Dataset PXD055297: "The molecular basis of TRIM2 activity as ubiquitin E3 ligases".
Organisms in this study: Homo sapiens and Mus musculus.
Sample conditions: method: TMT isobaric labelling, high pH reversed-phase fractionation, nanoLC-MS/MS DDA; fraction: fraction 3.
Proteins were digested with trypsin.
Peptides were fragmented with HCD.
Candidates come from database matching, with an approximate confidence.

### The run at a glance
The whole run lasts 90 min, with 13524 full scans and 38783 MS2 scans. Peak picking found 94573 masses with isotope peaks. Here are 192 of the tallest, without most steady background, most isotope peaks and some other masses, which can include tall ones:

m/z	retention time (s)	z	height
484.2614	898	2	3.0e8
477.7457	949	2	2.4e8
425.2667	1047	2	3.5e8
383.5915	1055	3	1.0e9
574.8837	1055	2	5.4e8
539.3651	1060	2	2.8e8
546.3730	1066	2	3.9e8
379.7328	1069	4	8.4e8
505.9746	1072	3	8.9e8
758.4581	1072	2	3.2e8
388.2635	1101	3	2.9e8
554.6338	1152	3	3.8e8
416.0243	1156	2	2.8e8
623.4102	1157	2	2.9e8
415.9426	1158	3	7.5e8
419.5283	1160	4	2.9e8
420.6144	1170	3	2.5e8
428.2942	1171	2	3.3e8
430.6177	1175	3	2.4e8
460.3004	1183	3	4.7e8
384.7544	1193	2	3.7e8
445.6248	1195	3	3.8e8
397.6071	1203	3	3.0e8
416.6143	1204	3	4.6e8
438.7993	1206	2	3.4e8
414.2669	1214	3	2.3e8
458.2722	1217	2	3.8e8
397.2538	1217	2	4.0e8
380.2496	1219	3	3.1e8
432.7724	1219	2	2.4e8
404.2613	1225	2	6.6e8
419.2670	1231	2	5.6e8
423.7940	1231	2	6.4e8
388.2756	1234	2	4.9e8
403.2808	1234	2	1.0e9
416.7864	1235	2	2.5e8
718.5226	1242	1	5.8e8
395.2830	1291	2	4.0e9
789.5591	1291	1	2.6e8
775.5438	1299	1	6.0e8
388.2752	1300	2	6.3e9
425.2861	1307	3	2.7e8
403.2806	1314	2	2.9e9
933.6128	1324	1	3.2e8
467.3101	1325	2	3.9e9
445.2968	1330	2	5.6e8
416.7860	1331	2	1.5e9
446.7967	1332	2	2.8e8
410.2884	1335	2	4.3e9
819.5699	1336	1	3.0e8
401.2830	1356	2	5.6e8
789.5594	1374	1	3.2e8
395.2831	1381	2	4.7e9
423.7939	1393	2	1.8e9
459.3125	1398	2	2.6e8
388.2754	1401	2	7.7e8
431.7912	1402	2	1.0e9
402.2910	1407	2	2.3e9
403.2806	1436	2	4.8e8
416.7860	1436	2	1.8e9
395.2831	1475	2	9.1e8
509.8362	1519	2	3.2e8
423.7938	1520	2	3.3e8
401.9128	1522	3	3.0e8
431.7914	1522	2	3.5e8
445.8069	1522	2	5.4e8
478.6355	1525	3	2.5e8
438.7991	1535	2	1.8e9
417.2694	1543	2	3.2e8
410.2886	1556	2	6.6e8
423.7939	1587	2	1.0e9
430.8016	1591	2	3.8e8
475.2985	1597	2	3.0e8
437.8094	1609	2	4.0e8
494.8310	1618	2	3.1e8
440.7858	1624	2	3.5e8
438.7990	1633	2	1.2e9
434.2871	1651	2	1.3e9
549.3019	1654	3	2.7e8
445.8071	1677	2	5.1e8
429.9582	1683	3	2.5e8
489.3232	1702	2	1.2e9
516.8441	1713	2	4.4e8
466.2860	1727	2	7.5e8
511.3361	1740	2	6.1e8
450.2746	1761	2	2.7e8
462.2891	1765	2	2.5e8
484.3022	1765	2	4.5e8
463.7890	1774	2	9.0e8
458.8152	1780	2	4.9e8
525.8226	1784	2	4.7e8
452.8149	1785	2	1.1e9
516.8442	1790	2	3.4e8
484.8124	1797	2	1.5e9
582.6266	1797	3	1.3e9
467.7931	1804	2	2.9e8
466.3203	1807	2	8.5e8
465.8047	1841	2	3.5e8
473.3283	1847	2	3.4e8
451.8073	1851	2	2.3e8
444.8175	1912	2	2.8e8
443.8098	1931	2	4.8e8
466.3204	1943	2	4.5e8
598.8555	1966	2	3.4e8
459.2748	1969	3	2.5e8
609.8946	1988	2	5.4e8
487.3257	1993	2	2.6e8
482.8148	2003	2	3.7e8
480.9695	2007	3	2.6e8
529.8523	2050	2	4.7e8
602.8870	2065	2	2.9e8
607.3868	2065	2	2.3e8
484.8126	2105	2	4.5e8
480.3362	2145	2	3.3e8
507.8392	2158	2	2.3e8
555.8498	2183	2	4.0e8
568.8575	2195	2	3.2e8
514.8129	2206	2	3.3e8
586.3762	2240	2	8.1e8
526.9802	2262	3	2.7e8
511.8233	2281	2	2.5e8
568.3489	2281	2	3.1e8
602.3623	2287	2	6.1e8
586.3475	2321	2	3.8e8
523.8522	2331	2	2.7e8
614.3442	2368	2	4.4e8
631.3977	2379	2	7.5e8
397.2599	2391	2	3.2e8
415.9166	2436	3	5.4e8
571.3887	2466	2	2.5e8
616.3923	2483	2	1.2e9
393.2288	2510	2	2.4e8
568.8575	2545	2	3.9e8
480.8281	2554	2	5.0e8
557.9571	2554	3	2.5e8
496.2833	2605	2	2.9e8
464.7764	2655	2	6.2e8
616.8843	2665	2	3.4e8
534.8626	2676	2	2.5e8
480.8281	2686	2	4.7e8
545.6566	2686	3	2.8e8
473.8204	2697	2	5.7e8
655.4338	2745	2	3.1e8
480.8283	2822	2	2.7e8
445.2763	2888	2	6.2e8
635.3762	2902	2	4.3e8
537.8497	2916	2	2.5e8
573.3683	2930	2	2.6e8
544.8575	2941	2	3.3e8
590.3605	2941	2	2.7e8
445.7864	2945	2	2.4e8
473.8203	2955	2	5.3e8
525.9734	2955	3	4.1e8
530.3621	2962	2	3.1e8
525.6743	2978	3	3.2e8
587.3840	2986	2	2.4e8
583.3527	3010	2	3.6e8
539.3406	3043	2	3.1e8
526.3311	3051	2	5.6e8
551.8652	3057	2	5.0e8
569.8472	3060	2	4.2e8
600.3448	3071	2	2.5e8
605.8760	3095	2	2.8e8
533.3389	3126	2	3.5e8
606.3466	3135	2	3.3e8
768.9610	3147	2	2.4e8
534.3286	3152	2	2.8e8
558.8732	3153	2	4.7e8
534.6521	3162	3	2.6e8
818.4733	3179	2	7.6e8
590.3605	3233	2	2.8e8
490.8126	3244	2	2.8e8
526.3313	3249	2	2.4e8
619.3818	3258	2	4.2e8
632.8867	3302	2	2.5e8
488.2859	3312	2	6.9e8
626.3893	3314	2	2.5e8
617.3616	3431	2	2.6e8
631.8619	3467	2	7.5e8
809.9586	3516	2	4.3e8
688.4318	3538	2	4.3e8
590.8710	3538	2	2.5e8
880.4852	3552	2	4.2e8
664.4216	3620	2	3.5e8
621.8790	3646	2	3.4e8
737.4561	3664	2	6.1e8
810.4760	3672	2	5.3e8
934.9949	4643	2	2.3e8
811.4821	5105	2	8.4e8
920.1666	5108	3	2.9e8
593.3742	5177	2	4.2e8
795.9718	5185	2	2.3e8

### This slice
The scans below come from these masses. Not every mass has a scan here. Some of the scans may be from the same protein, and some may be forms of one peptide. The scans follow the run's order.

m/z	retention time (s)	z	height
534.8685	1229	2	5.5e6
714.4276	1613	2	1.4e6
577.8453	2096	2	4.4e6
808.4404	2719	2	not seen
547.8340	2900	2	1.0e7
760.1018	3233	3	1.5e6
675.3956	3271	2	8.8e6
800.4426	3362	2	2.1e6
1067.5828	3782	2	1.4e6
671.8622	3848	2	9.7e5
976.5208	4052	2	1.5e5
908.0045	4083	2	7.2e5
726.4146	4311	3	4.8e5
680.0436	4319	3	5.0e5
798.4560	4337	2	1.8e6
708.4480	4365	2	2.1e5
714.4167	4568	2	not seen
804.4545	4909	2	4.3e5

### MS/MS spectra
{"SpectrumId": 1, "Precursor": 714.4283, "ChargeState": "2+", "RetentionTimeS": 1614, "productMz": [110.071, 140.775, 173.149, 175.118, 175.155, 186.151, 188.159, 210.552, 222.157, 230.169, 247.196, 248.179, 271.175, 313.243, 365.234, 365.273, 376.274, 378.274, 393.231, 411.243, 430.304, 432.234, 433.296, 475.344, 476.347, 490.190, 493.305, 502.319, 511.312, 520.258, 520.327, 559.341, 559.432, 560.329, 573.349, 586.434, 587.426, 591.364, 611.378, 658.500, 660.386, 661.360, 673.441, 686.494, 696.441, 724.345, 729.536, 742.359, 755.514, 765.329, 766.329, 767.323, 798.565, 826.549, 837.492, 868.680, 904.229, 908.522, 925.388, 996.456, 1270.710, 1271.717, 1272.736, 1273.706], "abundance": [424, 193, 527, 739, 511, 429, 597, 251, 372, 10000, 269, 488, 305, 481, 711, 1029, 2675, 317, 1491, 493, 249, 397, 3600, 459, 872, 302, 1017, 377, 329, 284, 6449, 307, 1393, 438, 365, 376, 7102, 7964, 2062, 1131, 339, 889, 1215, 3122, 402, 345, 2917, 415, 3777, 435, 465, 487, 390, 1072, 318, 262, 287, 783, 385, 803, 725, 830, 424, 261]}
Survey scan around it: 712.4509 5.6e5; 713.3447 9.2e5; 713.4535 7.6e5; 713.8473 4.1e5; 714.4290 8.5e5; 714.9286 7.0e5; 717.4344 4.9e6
Ranking:
1) [TMT6plex]-K[TMT6plex]VC[Trioxidation]ASGK[TMT6plex], probable
From: Serine/threonine-protein phosphatase 2A 55 kDa regulatory subunit B alpha isoform (Ppp2r2a, Q6P1F6)
Fragment assignments:
whole tag: 230.17
y4: 591.36
b1: 587.43
y3: 520.33
y2: 433.30
b2: 686.49
y1: 376.27
a1: 559.43
a2: 658.50
b4: 908.52
y5: 742.36
y3-H2O: 502.32
y4-H2O: 573.35
y5-H2O: 724.35
b3: 837.49

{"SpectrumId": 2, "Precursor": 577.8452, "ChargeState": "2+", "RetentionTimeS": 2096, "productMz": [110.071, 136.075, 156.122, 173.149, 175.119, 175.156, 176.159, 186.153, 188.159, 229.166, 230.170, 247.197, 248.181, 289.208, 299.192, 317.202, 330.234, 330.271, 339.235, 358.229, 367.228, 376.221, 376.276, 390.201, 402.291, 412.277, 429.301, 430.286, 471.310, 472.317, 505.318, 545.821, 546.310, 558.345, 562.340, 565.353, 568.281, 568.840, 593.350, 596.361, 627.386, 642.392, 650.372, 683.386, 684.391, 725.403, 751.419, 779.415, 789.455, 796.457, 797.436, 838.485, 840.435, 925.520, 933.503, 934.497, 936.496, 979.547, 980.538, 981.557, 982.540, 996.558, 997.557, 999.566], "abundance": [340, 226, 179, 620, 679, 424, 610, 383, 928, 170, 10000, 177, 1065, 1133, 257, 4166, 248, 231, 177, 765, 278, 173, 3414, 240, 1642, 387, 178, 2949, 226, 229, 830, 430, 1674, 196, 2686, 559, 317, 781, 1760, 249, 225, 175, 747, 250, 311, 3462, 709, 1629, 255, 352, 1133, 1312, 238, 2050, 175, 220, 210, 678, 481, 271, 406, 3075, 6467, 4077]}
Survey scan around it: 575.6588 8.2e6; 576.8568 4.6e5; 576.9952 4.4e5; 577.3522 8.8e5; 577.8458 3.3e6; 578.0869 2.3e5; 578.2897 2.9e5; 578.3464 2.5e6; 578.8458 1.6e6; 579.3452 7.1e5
Ranking: no confident match

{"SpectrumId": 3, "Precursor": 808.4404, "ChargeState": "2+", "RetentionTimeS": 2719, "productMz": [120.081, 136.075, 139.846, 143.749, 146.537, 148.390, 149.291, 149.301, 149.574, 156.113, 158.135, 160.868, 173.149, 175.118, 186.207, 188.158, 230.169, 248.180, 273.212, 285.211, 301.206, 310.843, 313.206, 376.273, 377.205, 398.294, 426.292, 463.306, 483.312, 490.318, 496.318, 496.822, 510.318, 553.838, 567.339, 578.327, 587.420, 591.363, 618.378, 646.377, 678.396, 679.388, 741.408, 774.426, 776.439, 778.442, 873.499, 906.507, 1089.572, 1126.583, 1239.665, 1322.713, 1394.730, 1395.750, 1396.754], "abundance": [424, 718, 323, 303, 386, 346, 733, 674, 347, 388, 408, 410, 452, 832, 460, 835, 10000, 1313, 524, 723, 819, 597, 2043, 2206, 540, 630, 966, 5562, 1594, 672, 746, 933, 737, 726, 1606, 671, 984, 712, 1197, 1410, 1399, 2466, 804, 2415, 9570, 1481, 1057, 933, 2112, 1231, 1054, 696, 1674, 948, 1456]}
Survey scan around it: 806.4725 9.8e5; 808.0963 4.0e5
Ranking:
1) [TMT6plex]-M[Oxidation]LGYQVTDSK[TMT6plex], secure
From: mRNA export factor GLE1 (Gle1, Q8R322)
Fragment assignments:
whole tag: 230.17
precursor-CH4SO²⁺: 776.44
y2: 463.31
y4: 679.39
b5-CH4SO: 774.43
y1: 376.27
b8-CH4SO: 1089.57
b3-CH4SO: 483.31
y5: 778.44
y8: 1126.58
b6-CH4SO: 873.50
y9: 1239.67
y6: 906.51
Y immonium: 136.08
y3: 578.33
b1: 377.21

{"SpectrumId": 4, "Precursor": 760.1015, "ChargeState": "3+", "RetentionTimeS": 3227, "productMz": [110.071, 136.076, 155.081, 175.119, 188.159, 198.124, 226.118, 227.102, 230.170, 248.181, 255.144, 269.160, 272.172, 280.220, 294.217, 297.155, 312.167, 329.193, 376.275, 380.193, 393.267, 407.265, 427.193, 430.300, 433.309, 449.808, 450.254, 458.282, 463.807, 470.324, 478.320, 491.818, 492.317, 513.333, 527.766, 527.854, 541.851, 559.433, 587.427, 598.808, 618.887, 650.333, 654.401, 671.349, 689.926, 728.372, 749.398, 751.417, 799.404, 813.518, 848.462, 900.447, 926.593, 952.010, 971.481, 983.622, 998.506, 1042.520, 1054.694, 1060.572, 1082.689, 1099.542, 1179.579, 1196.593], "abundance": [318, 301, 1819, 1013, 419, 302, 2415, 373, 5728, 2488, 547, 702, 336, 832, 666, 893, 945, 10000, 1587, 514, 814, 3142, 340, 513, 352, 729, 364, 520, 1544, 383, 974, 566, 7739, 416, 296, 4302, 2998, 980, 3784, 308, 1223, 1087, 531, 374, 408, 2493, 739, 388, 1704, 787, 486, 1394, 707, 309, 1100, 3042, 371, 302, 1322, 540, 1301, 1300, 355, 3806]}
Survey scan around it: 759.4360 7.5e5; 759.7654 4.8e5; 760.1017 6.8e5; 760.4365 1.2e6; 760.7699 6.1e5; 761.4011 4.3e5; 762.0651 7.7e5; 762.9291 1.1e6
Ranking:
1) [TMT6plex]-K[TMT6plex]PELGVPGAATAGGGLDGPR, secure
From: PAN2-PAN3 deadenylation complex subunit Pan3 (Pan3, Q640Q5)
Fragment assignments:
y3: 329.19
b5²⁺: 492.32
whole tag: 230.17
y14: 1196.59
b1: 587.43
b3²⁺: 407.27
b5: 983.62
b6²⁺: 541.85
y8: 728.37
internal PGA: 226.12
internal PG: 155.08
y9: 799.40
b4²⁺: 463.81
y10: 900.45
a6: 1054.69
b6: 1082.69
y13: 1099.54
b8²⁺: 618.89
y11: 971.48
y1: 175.12
a1: 559.43
y3-NH3: 312.17
internal PGAA: 297.16
b3: 813.52
b4: 926.59
b1²⁺: 294.22
y2-NH3: 255.14
b9²⁺: 654.40
b10²⁺: 689.93
y7: 671.35
internal PE: 227.10
y14-NH3: 1179.58
y4-NH3: 427.19
y2: 272.17
y14²⁺: 598.81
y12: 1042.52

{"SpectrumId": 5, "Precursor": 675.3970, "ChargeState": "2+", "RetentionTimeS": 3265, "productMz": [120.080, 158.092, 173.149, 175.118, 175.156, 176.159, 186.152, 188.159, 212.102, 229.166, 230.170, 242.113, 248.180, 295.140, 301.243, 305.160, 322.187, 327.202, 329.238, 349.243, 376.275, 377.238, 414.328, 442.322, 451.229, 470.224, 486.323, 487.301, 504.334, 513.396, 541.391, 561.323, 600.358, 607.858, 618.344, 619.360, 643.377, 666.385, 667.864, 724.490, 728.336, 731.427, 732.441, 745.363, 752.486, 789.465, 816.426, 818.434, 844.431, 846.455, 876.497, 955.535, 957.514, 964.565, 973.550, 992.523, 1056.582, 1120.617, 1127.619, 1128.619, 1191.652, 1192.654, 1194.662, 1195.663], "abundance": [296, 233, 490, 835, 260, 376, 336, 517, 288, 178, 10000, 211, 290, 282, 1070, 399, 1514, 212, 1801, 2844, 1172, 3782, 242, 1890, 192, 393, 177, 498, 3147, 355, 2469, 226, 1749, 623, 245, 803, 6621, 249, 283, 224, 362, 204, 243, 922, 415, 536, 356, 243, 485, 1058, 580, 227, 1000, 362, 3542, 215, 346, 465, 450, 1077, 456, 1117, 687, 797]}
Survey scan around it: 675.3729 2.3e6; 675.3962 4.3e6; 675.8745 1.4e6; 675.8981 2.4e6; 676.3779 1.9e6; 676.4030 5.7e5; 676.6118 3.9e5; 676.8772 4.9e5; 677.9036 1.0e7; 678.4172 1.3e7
Ranking:
1) [TMT6plex]-FPSGLDQK[TMT6plex], secure
From: Calreticulin (Calr, P14211)
Fragment assignments:
whole tag: 230.17
b1: 377.24
y7: 973.55
y2: 504.33
a1: 349.24
y1: 376.28
b6: 846.46
y3: 619.36
y6: 876.50
y5: 789.47
internal PSGLD: 470.22
F immonium: 120.08
precursor-H2O²⁺: 666.39
b4: 618.34
y4: 732.44
y7-H2O: 955.54
b3: 561.32
internal PSG: 242.11
b5: 731.43
y2-H2O: 486.32

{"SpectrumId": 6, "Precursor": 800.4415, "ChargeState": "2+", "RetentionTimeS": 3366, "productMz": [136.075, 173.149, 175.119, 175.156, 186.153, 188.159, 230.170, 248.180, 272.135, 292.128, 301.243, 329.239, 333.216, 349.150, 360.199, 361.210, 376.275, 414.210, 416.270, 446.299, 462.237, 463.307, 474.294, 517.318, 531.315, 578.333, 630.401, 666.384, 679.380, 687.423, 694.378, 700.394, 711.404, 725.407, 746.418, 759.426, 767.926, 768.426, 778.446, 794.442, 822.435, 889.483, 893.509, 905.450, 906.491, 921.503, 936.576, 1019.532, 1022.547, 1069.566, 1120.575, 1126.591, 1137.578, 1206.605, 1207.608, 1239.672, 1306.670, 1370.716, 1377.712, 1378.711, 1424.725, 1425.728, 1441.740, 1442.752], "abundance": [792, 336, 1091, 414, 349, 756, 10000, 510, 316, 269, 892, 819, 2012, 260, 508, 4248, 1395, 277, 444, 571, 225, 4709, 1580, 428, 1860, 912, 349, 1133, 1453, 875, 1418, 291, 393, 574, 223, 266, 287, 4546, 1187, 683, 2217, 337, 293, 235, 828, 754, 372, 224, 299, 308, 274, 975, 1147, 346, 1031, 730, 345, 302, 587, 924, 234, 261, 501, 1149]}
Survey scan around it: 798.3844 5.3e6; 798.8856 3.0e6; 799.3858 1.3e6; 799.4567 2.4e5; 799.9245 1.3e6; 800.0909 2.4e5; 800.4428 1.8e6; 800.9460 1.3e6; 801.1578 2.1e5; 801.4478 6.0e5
Relative to scan 3, this peptide measures about 16.00 Da lighter. The peaks in common include that scan's y1, y2, y3, y4, y5, y8 and y9. Moved by the same mass: scan 3's b1 to 361.21.
Ranking:
1) [TMT6plex]-MLGYQVTDSK[TMT6plex], secure
From: mRNA export factor GLE1 (Gle1, Q8R322)
Fragment assignments:
whole tag: 230.17
y2: 463.31
b1: 361.21
b5: 822.44
a1: 333.22
b3: 531.32
b2: 474.29
y4: 679.38
b4: 694.38
y1: 376.28
y5: 778.45
b8: 1137.58
a4: 666.38
y8: 1126.59
y3: 578.33
Y immonium: 136.08
b6: 921.50
y9: 1239.67
a5: 794.44
a2: 446.30
b9-H2O: 1206.61
y6-NH3: 889.48
y7: 1069.57
b7: 1022.55
a6: 893.51
internal YQ: 292.13
internal GYQ: 349.15
internal LGYQ: 462.24
Likely co-fragmented peptide: [TMT6plex]-VSTLGLYM[Oxidation]EANR (2+), giving y1 175.12, y3 360.20, b2 416.27, b3 517.32, b4 630.40, b5 687.42, b11 1424.73

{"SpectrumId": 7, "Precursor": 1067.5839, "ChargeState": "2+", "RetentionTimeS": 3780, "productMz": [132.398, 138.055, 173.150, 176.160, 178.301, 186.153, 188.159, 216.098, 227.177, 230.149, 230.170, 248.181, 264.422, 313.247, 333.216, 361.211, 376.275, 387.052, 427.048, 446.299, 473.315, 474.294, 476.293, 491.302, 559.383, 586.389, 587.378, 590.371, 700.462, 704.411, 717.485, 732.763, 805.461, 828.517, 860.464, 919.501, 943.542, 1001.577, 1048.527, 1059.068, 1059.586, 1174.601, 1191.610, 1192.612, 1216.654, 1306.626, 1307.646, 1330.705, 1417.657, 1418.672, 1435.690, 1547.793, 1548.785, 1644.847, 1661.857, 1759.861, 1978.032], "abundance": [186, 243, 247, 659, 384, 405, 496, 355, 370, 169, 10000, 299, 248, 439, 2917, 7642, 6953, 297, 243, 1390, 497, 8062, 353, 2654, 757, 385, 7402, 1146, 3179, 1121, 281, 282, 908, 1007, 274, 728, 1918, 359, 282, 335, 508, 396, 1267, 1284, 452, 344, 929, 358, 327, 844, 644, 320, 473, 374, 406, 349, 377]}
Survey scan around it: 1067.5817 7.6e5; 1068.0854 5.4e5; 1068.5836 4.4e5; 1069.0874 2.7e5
Ranking:
1) [TMT6plex]-MILIQDGSQNTNVDK[TMT6plex], secure
From: Far upstream element-binding protein 2 (Khsrp, Q3U0V1)
Fragment assignments:
whole tag: 230.17
b2: 474.29
b1: 361.21
b3: 587.38
y1: 376.28
b4: 700.46
a1: 333.22
y2: 491.30
b6: 943.54
a2: 446.30
y9+i: 1192.61
y9: 1191.61
y3: 590.37
y4: 704.41
b5: 828.52
y5: 805.46
a3: 559.38
y6: 919.50
y12+i: 1548.79
internal IL: 227.18
internal SQ: 216.10
precursor-NH3²⁺: 1059.07
y12: 1547.79

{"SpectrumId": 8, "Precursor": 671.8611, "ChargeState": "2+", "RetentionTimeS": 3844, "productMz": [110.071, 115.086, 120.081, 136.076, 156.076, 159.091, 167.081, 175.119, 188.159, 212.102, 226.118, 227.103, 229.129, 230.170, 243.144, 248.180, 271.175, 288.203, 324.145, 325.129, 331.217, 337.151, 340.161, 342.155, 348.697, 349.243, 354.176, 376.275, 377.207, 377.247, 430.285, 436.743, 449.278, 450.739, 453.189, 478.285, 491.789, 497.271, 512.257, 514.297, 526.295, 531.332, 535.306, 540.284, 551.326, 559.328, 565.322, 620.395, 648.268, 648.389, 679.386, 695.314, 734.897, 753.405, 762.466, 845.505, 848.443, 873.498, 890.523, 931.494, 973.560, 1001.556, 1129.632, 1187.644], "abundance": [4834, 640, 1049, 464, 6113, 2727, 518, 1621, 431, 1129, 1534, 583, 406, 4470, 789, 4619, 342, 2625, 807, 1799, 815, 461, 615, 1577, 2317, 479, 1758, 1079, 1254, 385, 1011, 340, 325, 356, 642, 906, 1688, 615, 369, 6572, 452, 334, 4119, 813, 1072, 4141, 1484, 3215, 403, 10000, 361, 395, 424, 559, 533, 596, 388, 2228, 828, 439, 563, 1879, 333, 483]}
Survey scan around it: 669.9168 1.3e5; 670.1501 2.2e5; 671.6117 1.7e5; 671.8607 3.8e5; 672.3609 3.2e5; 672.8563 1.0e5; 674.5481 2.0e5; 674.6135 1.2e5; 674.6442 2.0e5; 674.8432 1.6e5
Ranking:
1) [TMT6plex]-FTGLPQQWH, secure
From: Serine/threonine-protein kinase PAK 5 (Pak5, Q8C015)
Fragment assignments:
b4: 648.39
y1: 156.08
H immonium: 110.07
whole tag: 230.17
b3: 535.31
a4: 620.40
W immonium: 159.09
b6: 873.50
b7: 1001.56
internal PQQ: 354.18
y2: 342.16
F immonium: 120.08
b2: 478.29
y2-H2O: 324.15
y3-NH3: 453.19
a6: 845.51
a7: 973.56
b8: 1187.64
a1: 349.24

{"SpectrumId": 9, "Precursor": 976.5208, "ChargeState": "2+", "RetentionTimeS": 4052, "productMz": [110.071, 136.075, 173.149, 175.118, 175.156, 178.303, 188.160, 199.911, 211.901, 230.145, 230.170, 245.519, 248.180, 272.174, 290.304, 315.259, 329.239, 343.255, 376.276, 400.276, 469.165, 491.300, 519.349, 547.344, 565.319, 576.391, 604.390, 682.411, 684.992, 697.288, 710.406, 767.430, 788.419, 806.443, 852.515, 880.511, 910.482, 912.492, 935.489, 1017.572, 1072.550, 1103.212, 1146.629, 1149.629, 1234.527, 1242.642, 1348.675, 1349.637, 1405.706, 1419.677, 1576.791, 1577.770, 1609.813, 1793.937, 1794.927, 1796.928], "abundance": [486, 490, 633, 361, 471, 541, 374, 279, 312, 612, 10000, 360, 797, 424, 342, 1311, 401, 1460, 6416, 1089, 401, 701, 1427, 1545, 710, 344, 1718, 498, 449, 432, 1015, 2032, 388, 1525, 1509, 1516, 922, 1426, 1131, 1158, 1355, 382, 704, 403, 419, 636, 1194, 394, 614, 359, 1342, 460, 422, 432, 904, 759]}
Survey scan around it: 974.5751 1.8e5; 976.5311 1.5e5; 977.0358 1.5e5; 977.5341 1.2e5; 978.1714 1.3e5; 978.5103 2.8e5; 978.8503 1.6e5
Ranking:
1) [TMT6plex]-LGFYGLHESDLDK[TMT6plex], probable
From: 2-oxoglutarate dehydrogenase complex component E1 (Ogdh, Q60597)
Fragment assignments:
whole tag: 230.17
y1: 376.28
b5: 767.43
y3: 604.39
b3: 547.34
y5: 806.44
b6: 880.51
a6: 852.52
b1: 343.26
a3: 519.35
y7: 1072.55
b12: 1576.79
a1: 315.26
b10: 1348.68
b7: 1017.57
y6: 935.49
b2: 400.28
b4: 710.41
y2: 491.30
y9: 1242.64
y10: 1405.71
a4: 682.41
Y immonium: 136.08
H immonium: 110.07
y12: 1609.81
internal HESD: 469.17

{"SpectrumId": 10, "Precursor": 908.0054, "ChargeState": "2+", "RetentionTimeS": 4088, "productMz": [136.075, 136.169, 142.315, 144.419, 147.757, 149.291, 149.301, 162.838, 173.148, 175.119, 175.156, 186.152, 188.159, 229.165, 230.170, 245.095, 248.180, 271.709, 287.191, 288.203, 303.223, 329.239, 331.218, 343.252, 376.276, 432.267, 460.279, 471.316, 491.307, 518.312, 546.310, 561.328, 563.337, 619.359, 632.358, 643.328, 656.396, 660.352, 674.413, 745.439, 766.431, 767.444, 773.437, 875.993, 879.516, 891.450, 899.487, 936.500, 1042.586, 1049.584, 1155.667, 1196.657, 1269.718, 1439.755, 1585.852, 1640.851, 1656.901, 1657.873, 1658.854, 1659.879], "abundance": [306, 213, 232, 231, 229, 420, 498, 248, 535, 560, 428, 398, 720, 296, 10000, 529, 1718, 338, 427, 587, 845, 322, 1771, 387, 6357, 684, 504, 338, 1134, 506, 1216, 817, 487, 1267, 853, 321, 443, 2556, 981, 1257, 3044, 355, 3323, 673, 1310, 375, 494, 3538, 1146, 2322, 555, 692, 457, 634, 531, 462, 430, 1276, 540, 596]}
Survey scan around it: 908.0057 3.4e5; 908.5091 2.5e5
Ranking:
1) [TMT6plex]-TTNNLYIFQDK[TMT6plex], secure
From: Serine/threonine-protein phosphatase 2A 55 kDa regulatory subunit B alpha isoform (Ppp2r2a, Q6P1F6)
Fragment assignments:
whole tag: 230.17
y1: 376.28
b6: 936.50
b5: 773.44
y4: 766.43
b4: 660.35
b7: 1049.58
b1: 331.22
y5: 879.52
y3: 619.36
a5: 745.44
b3: 546.31
y6: 1042.59
y2: 491.31
a4: 632.36
a1: 303.22
b8: 1196.66
b2: 432.27
y7: 1155.67
a3: 518.31
precursor-NH3²⁺: 899.49
y8: 1269.72
b4-NH3: 643.33
Y immonium: 136.08

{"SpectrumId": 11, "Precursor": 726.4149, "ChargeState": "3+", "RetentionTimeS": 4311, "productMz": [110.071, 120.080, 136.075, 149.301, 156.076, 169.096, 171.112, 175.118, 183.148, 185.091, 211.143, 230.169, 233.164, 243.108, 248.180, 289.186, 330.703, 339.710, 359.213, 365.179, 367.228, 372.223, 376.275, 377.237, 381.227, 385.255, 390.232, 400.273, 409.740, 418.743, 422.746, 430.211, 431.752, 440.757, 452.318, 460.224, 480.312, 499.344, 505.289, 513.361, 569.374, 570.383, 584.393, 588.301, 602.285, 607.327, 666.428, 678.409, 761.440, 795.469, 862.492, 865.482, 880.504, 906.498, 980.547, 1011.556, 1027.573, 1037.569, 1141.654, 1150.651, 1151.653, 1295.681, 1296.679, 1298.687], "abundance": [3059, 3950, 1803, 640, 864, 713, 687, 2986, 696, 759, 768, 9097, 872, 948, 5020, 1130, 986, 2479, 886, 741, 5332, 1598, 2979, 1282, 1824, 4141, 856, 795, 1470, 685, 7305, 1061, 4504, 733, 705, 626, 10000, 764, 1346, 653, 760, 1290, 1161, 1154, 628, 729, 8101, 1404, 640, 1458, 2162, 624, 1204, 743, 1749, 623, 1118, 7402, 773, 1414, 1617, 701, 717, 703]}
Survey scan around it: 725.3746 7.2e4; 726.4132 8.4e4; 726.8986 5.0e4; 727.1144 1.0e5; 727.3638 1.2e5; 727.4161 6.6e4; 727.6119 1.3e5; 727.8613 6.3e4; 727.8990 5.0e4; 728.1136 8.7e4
Ranking:
1) [TMT6plex]-HLPTTTFIGGQEPALPLR, secure
From: 2-oxoglutarate dehydrogenase complex component E1 (Ogdh, Q60597)
Fragment assignments:
b2: 480.31
whole tag: 230.17
y6: 666.43
y10: 1037.57
b1: 367.23
b6-H2O²⁺: 431.75
y3: 385.26
F immonium: 120.08
H immonium: 110.07
y1: 175.12
b4²⁺: 339.71
b6-H2O: 862.49
b5-H2O²⁺: 381.23
y9: 980.55
y11+i: 1151.65
y7: 795.47
y11: 1150.65
b4: 678.41
b7-H2O²⁺: 505.29
b6: 880.50
b3²⁺: 289.19
b7: 1027.57
b4-H2O²⁺: 330.70
internal GGQ: 243.11
b5²⁺: 390.23
internal LP: 211.14
y5: 569.37
y8-NH3: 906.50
b6²⁺: 440.76
internal PA: 169.10
a2: 452.32
internal LP-CO: 183.15
internal IG: 171.11
b5-H2O: 761.44

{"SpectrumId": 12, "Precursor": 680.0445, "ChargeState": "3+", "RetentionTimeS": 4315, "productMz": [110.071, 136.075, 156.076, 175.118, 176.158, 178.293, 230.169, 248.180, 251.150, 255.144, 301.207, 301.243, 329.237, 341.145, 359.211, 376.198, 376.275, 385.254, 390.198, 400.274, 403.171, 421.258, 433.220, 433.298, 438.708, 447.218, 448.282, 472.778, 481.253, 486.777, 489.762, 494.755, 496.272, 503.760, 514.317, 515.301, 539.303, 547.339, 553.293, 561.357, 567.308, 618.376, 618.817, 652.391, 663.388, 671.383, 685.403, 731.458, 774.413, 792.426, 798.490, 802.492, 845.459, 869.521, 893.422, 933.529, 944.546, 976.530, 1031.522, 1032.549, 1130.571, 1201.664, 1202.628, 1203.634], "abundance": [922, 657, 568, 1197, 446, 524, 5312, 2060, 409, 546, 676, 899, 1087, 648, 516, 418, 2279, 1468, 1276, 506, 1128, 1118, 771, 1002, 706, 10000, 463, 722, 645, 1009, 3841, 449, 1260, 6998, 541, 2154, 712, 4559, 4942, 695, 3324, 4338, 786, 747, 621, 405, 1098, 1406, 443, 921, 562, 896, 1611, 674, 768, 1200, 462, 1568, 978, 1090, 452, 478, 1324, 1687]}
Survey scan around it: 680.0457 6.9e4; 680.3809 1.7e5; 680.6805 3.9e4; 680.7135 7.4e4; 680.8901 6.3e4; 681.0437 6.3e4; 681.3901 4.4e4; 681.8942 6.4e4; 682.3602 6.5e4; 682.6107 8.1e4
Ranking:
1) [TMT6plex]-EHGPENIVMAIAGNK[TMT6plex], secure
From: Ras-related protein Rab-31 (Rab31, Q921E2)
Fragment assignments:
b6²⁺: 447.22
b7²⁺: 503.76
whole tag: 230.17
b3: 553.29
y3: 547.34
y4: 618.38
y1: 376.28
y5: 731.46
b5²⁺: 390.20
b2: 496.27
y7: 933.53
H immonium: 110.07
y6: 802.49
b9²⁺: 618.82
b6: 893.42
b6-NH3²⁺: 438.71
internal PEN: 341.15
b1: 359.21
b7-H2O²⁺: 494.76

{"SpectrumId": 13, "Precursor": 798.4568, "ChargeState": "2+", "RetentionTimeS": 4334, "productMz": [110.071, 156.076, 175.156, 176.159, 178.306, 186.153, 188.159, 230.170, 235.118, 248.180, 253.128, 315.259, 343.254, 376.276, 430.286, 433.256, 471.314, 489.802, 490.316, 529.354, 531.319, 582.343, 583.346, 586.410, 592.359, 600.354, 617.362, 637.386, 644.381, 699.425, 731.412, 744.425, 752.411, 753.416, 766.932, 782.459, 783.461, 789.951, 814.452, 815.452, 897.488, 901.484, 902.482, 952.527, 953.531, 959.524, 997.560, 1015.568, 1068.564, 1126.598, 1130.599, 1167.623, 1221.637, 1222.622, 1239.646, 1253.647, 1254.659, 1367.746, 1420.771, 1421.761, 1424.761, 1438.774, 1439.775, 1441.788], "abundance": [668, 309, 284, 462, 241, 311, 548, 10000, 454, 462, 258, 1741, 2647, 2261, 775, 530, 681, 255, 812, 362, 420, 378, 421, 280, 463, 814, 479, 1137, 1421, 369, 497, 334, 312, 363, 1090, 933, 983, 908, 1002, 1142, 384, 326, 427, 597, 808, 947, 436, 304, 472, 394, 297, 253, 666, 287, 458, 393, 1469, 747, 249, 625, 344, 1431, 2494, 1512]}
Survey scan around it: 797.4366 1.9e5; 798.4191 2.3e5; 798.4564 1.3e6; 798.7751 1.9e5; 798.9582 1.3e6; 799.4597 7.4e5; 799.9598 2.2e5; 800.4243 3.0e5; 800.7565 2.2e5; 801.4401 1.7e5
Ranking:
1) [TMT6plex]-ISVDSLDFNK[TMT6plex], secure
From: Serine/threonine-protein phosphatase 2A 55 kDa regulatory subunit B alpha isoform (Ppp2r2a, Q6P1F6) (or a close relative)
Fragment assignments:
whole tag: 230.17
b1: 343.25
y1: 376.28
a1: 315.26
b4: 644.38
y3: 637.39
b7: 959.52
y2: 490.32
b2: 430.29
y6: 952.53
y5²⁺: 433.26
b5: 731.41
y9: 1253.65
b3: 529.35
y4: 752.41

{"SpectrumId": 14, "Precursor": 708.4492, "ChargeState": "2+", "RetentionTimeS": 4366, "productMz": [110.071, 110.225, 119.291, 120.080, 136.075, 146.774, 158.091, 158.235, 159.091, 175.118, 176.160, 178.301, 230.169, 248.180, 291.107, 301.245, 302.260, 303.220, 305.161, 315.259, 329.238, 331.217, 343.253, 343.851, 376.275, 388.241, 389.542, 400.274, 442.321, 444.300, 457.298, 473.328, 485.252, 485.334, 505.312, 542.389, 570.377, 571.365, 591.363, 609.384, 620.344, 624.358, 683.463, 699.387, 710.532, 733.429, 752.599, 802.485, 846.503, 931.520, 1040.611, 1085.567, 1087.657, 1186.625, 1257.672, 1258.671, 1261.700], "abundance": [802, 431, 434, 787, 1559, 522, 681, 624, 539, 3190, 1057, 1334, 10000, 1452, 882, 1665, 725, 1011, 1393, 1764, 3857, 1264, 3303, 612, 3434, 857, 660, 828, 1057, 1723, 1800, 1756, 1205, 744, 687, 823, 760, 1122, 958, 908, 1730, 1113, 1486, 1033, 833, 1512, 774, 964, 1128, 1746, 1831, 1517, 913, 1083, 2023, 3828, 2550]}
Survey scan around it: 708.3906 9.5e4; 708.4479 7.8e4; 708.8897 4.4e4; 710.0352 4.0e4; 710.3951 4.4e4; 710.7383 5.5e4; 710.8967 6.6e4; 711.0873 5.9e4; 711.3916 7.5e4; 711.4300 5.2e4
Ranking:
1) [TMT6plex]-VQLLIEDK[TMT6plex], secure
From: Cell adhesion molecule DSCAML1 (Dscaml1, Q4VA61)
Fragment assignments:
whole tag: 230.17
b1: 329.24
y1: 376.28
b7: 1040.61
b2: 457.30
y3: 620.34
a1: 301.25
y4: 733.43
b4: 683.46
y5: 846.50
y7: 1087.66
a3: 542.39
b3: 570.38

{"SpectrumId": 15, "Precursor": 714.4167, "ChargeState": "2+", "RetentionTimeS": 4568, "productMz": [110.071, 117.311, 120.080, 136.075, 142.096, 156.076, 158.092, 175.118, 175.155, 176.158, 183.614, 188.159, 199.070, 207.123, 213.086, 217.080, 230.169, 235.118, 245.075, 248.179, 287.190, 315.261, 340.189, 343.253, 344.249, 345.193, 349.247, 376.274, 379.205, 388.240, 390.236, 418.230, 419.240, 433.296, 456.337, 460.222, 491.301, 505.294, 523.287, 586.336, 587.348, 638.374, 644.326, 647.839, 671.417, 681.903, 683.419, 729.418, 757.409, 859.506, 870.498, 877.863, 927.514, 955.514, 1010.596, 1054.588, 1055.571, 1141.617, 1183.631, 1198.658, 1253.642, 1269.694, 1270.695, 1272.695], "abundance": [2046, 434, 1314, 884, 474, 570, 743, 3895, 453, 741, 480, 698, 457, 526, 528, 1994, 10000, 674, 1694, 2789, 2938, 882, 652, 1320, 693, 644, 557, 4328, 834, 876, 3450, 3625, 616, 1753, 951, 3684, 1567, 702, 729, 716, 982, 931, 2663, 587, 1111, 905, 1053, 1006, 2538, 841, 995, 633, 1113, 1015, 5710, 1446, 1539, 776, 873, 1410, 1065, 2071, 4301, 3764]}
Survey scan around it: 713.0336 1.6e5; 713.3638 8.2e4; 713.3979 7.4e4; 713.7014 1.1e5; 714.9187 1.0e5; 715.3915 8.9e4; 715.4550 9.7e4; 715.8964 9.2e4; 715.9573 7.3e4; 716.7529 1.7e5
Ranking:
1) [TMT6plex]-GMPEILGQVVR, secure
From: TELO2-interacting protein 2 (Tti2, Q8BGV4)
Fragment assignments:
whole tag: 230.17
y9: 1010.60
y1: 175.12
b2: 418.23
a2: 390.24
b1: 287.19
b4: 644.33
b5: 757.41
b8: 1055.57
b7: 927.51
y6: 671.42
a5: 729.42
b6: 870.50
y1-NH3: 158.09

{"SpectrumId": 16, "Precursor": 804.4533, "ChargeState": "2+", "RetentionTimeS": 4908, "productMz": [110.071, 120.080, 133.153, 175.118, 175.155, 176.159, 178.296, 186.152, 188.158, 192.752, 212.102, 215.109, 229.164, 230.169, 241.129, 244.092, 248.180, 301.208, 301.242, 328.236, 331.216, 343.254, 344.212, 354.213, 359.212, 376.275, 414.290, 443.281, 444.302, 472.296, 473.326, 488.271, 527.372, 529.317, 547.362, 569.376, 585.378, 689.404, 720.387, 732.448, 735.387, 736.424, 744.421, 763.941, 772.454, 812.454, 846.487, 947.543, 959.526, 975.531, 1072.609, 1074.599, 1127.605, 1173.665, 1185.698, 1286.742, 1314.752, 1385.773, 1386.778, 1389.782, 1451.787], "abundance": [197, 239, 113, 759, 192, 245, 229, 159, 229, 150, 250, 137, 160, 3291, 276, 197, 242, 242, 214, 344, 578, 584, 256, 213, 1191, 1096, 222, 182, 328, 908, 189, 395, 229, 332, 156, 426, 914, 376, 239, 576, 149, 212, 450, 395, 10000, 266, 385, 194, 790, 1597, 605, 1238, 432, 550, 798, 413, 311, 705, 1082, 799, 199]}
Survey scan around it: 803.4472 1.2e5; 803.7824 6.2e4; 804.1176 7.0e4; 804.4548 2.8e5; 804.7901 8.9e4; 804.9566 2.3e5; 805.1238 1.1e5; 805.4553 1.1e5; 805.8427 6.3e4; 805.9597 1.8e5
Ranking:
1) [TMT6plex]-ELLFNEVVIM[Oxidation]R, secure
From: Serine/threonine-protein kinase PAK 5 (Pak5, Q8C015) (or a close relative)
Fragment assignments:
precursor-CH4SO²⁺: 772.45
whole tag: 230.17
b6: 975.53
b7: 1074.60
b1: 359.21
b3: 585.38
b2: 472.30
y10-CH4SO: 1185.70
y8-CH4SO: 959.53
y1: 175.12
y9-CH4SO: 1072.61
a1: 331.22
b4: 732.45
b8: 1173.67
y5-CH4SO: 569.38
b9: 1286.74
b5: 846.49
a2: 444.30
y7-CH4SO: 812.45
F immonium: 120.08

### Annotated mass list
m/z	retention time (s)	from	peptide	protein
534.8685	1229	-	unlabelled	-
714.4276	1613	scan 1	[TMT6plex]-K[TMT6plex]VC[Trioxidation]ASGK[TMT6plex]	Ppp2r2a
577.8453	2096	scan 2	unlabelled	-
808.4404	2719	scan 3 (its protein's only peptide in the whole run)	[TMT6plex]-M[Oxidation]LGYQVTDSK[TMT6plex]	Gle1 (rests on one peptide)
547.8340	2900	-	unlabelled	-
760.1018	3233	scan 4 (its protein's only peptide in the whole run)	[TMT6plex]-K[TMT6plex]PELGVPGAATAGGGLDGPR	Pan3 (rests on one peptide)
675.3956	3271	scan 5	[TMT6plex]-FPSGLDQK[TMT6plex]	Calr
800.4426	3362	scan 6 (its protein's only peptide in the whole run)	[TMT6plex]-MLGYQVTDSK[TMT6plex]	Gle1 (rests on one peptide)
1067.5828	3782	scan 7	[TMT6plex]-MILIQDGSQNTNVDK[TMT6plex]	Khsrp
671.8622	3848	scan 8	[TMT6plex]-FTGLPQQWH	Pak5
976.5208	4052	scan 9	[TMT6plex]-LGFYGLHESDLDK[TMT6plex]	Ogdh
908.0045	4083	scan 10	[TMT6plex]-TTNNLYIFQDK[TMT6plex]	Ppp2r2a
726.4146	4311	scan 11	[TMT6plex]-HLPTTTFIGGQEPALPLR	Ogdh
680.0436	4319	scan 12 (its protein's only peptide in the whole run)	[TMT6plex]-EHGPENIVMAIAGNK[TMT6plex]	Rab31 (rests on one peptide)
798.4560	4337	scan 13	[TMT6plex]-ISVDSLDFNK[TMT6plex]	Ppp2r2a (or a close relative)
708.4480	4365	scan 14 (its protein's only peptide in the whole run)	[TMT6plex]-VQLLIEDK[TMT6plex]	Dscaml1 (rests on one peptide)
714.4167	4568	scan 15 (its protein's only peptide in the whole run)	[TMT6plex]-GMPEILGQVVR	Tti2 (rests on one peptide)
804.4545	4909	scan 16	[TMT6plex]-ELLFNEVVIM[Oxidation]R	Pak5 (or a close relative)

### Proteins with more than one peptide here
- Scans 1, 10 and 13: 3 peptides of Serine/threonine-protein phosphatase 2A 55 kDa regulatory subunit B alpha isoform (Ppp2r2a, Q6P1F6). These scans cover residues 396-402, 408-417 and 435-445 of its 447 residues. 1 of the peptides could also come from a close relative.
- Scans 8 and 16: 2 peptides of Serine/threonine-protein kinase PAK 5 (Pak5, Q8C015). These scans cover residues 32-40 and 489-499 of its 719 residues. 1 of the peptides could also come from a close relative.
- Scans 9 and 11: 2 peptides of 2-oxoglutarate dehydrogenase complex component E1 (Ogdh, Q60597). These scans cover residues 172-184 and 187-204 of its 1023 residues.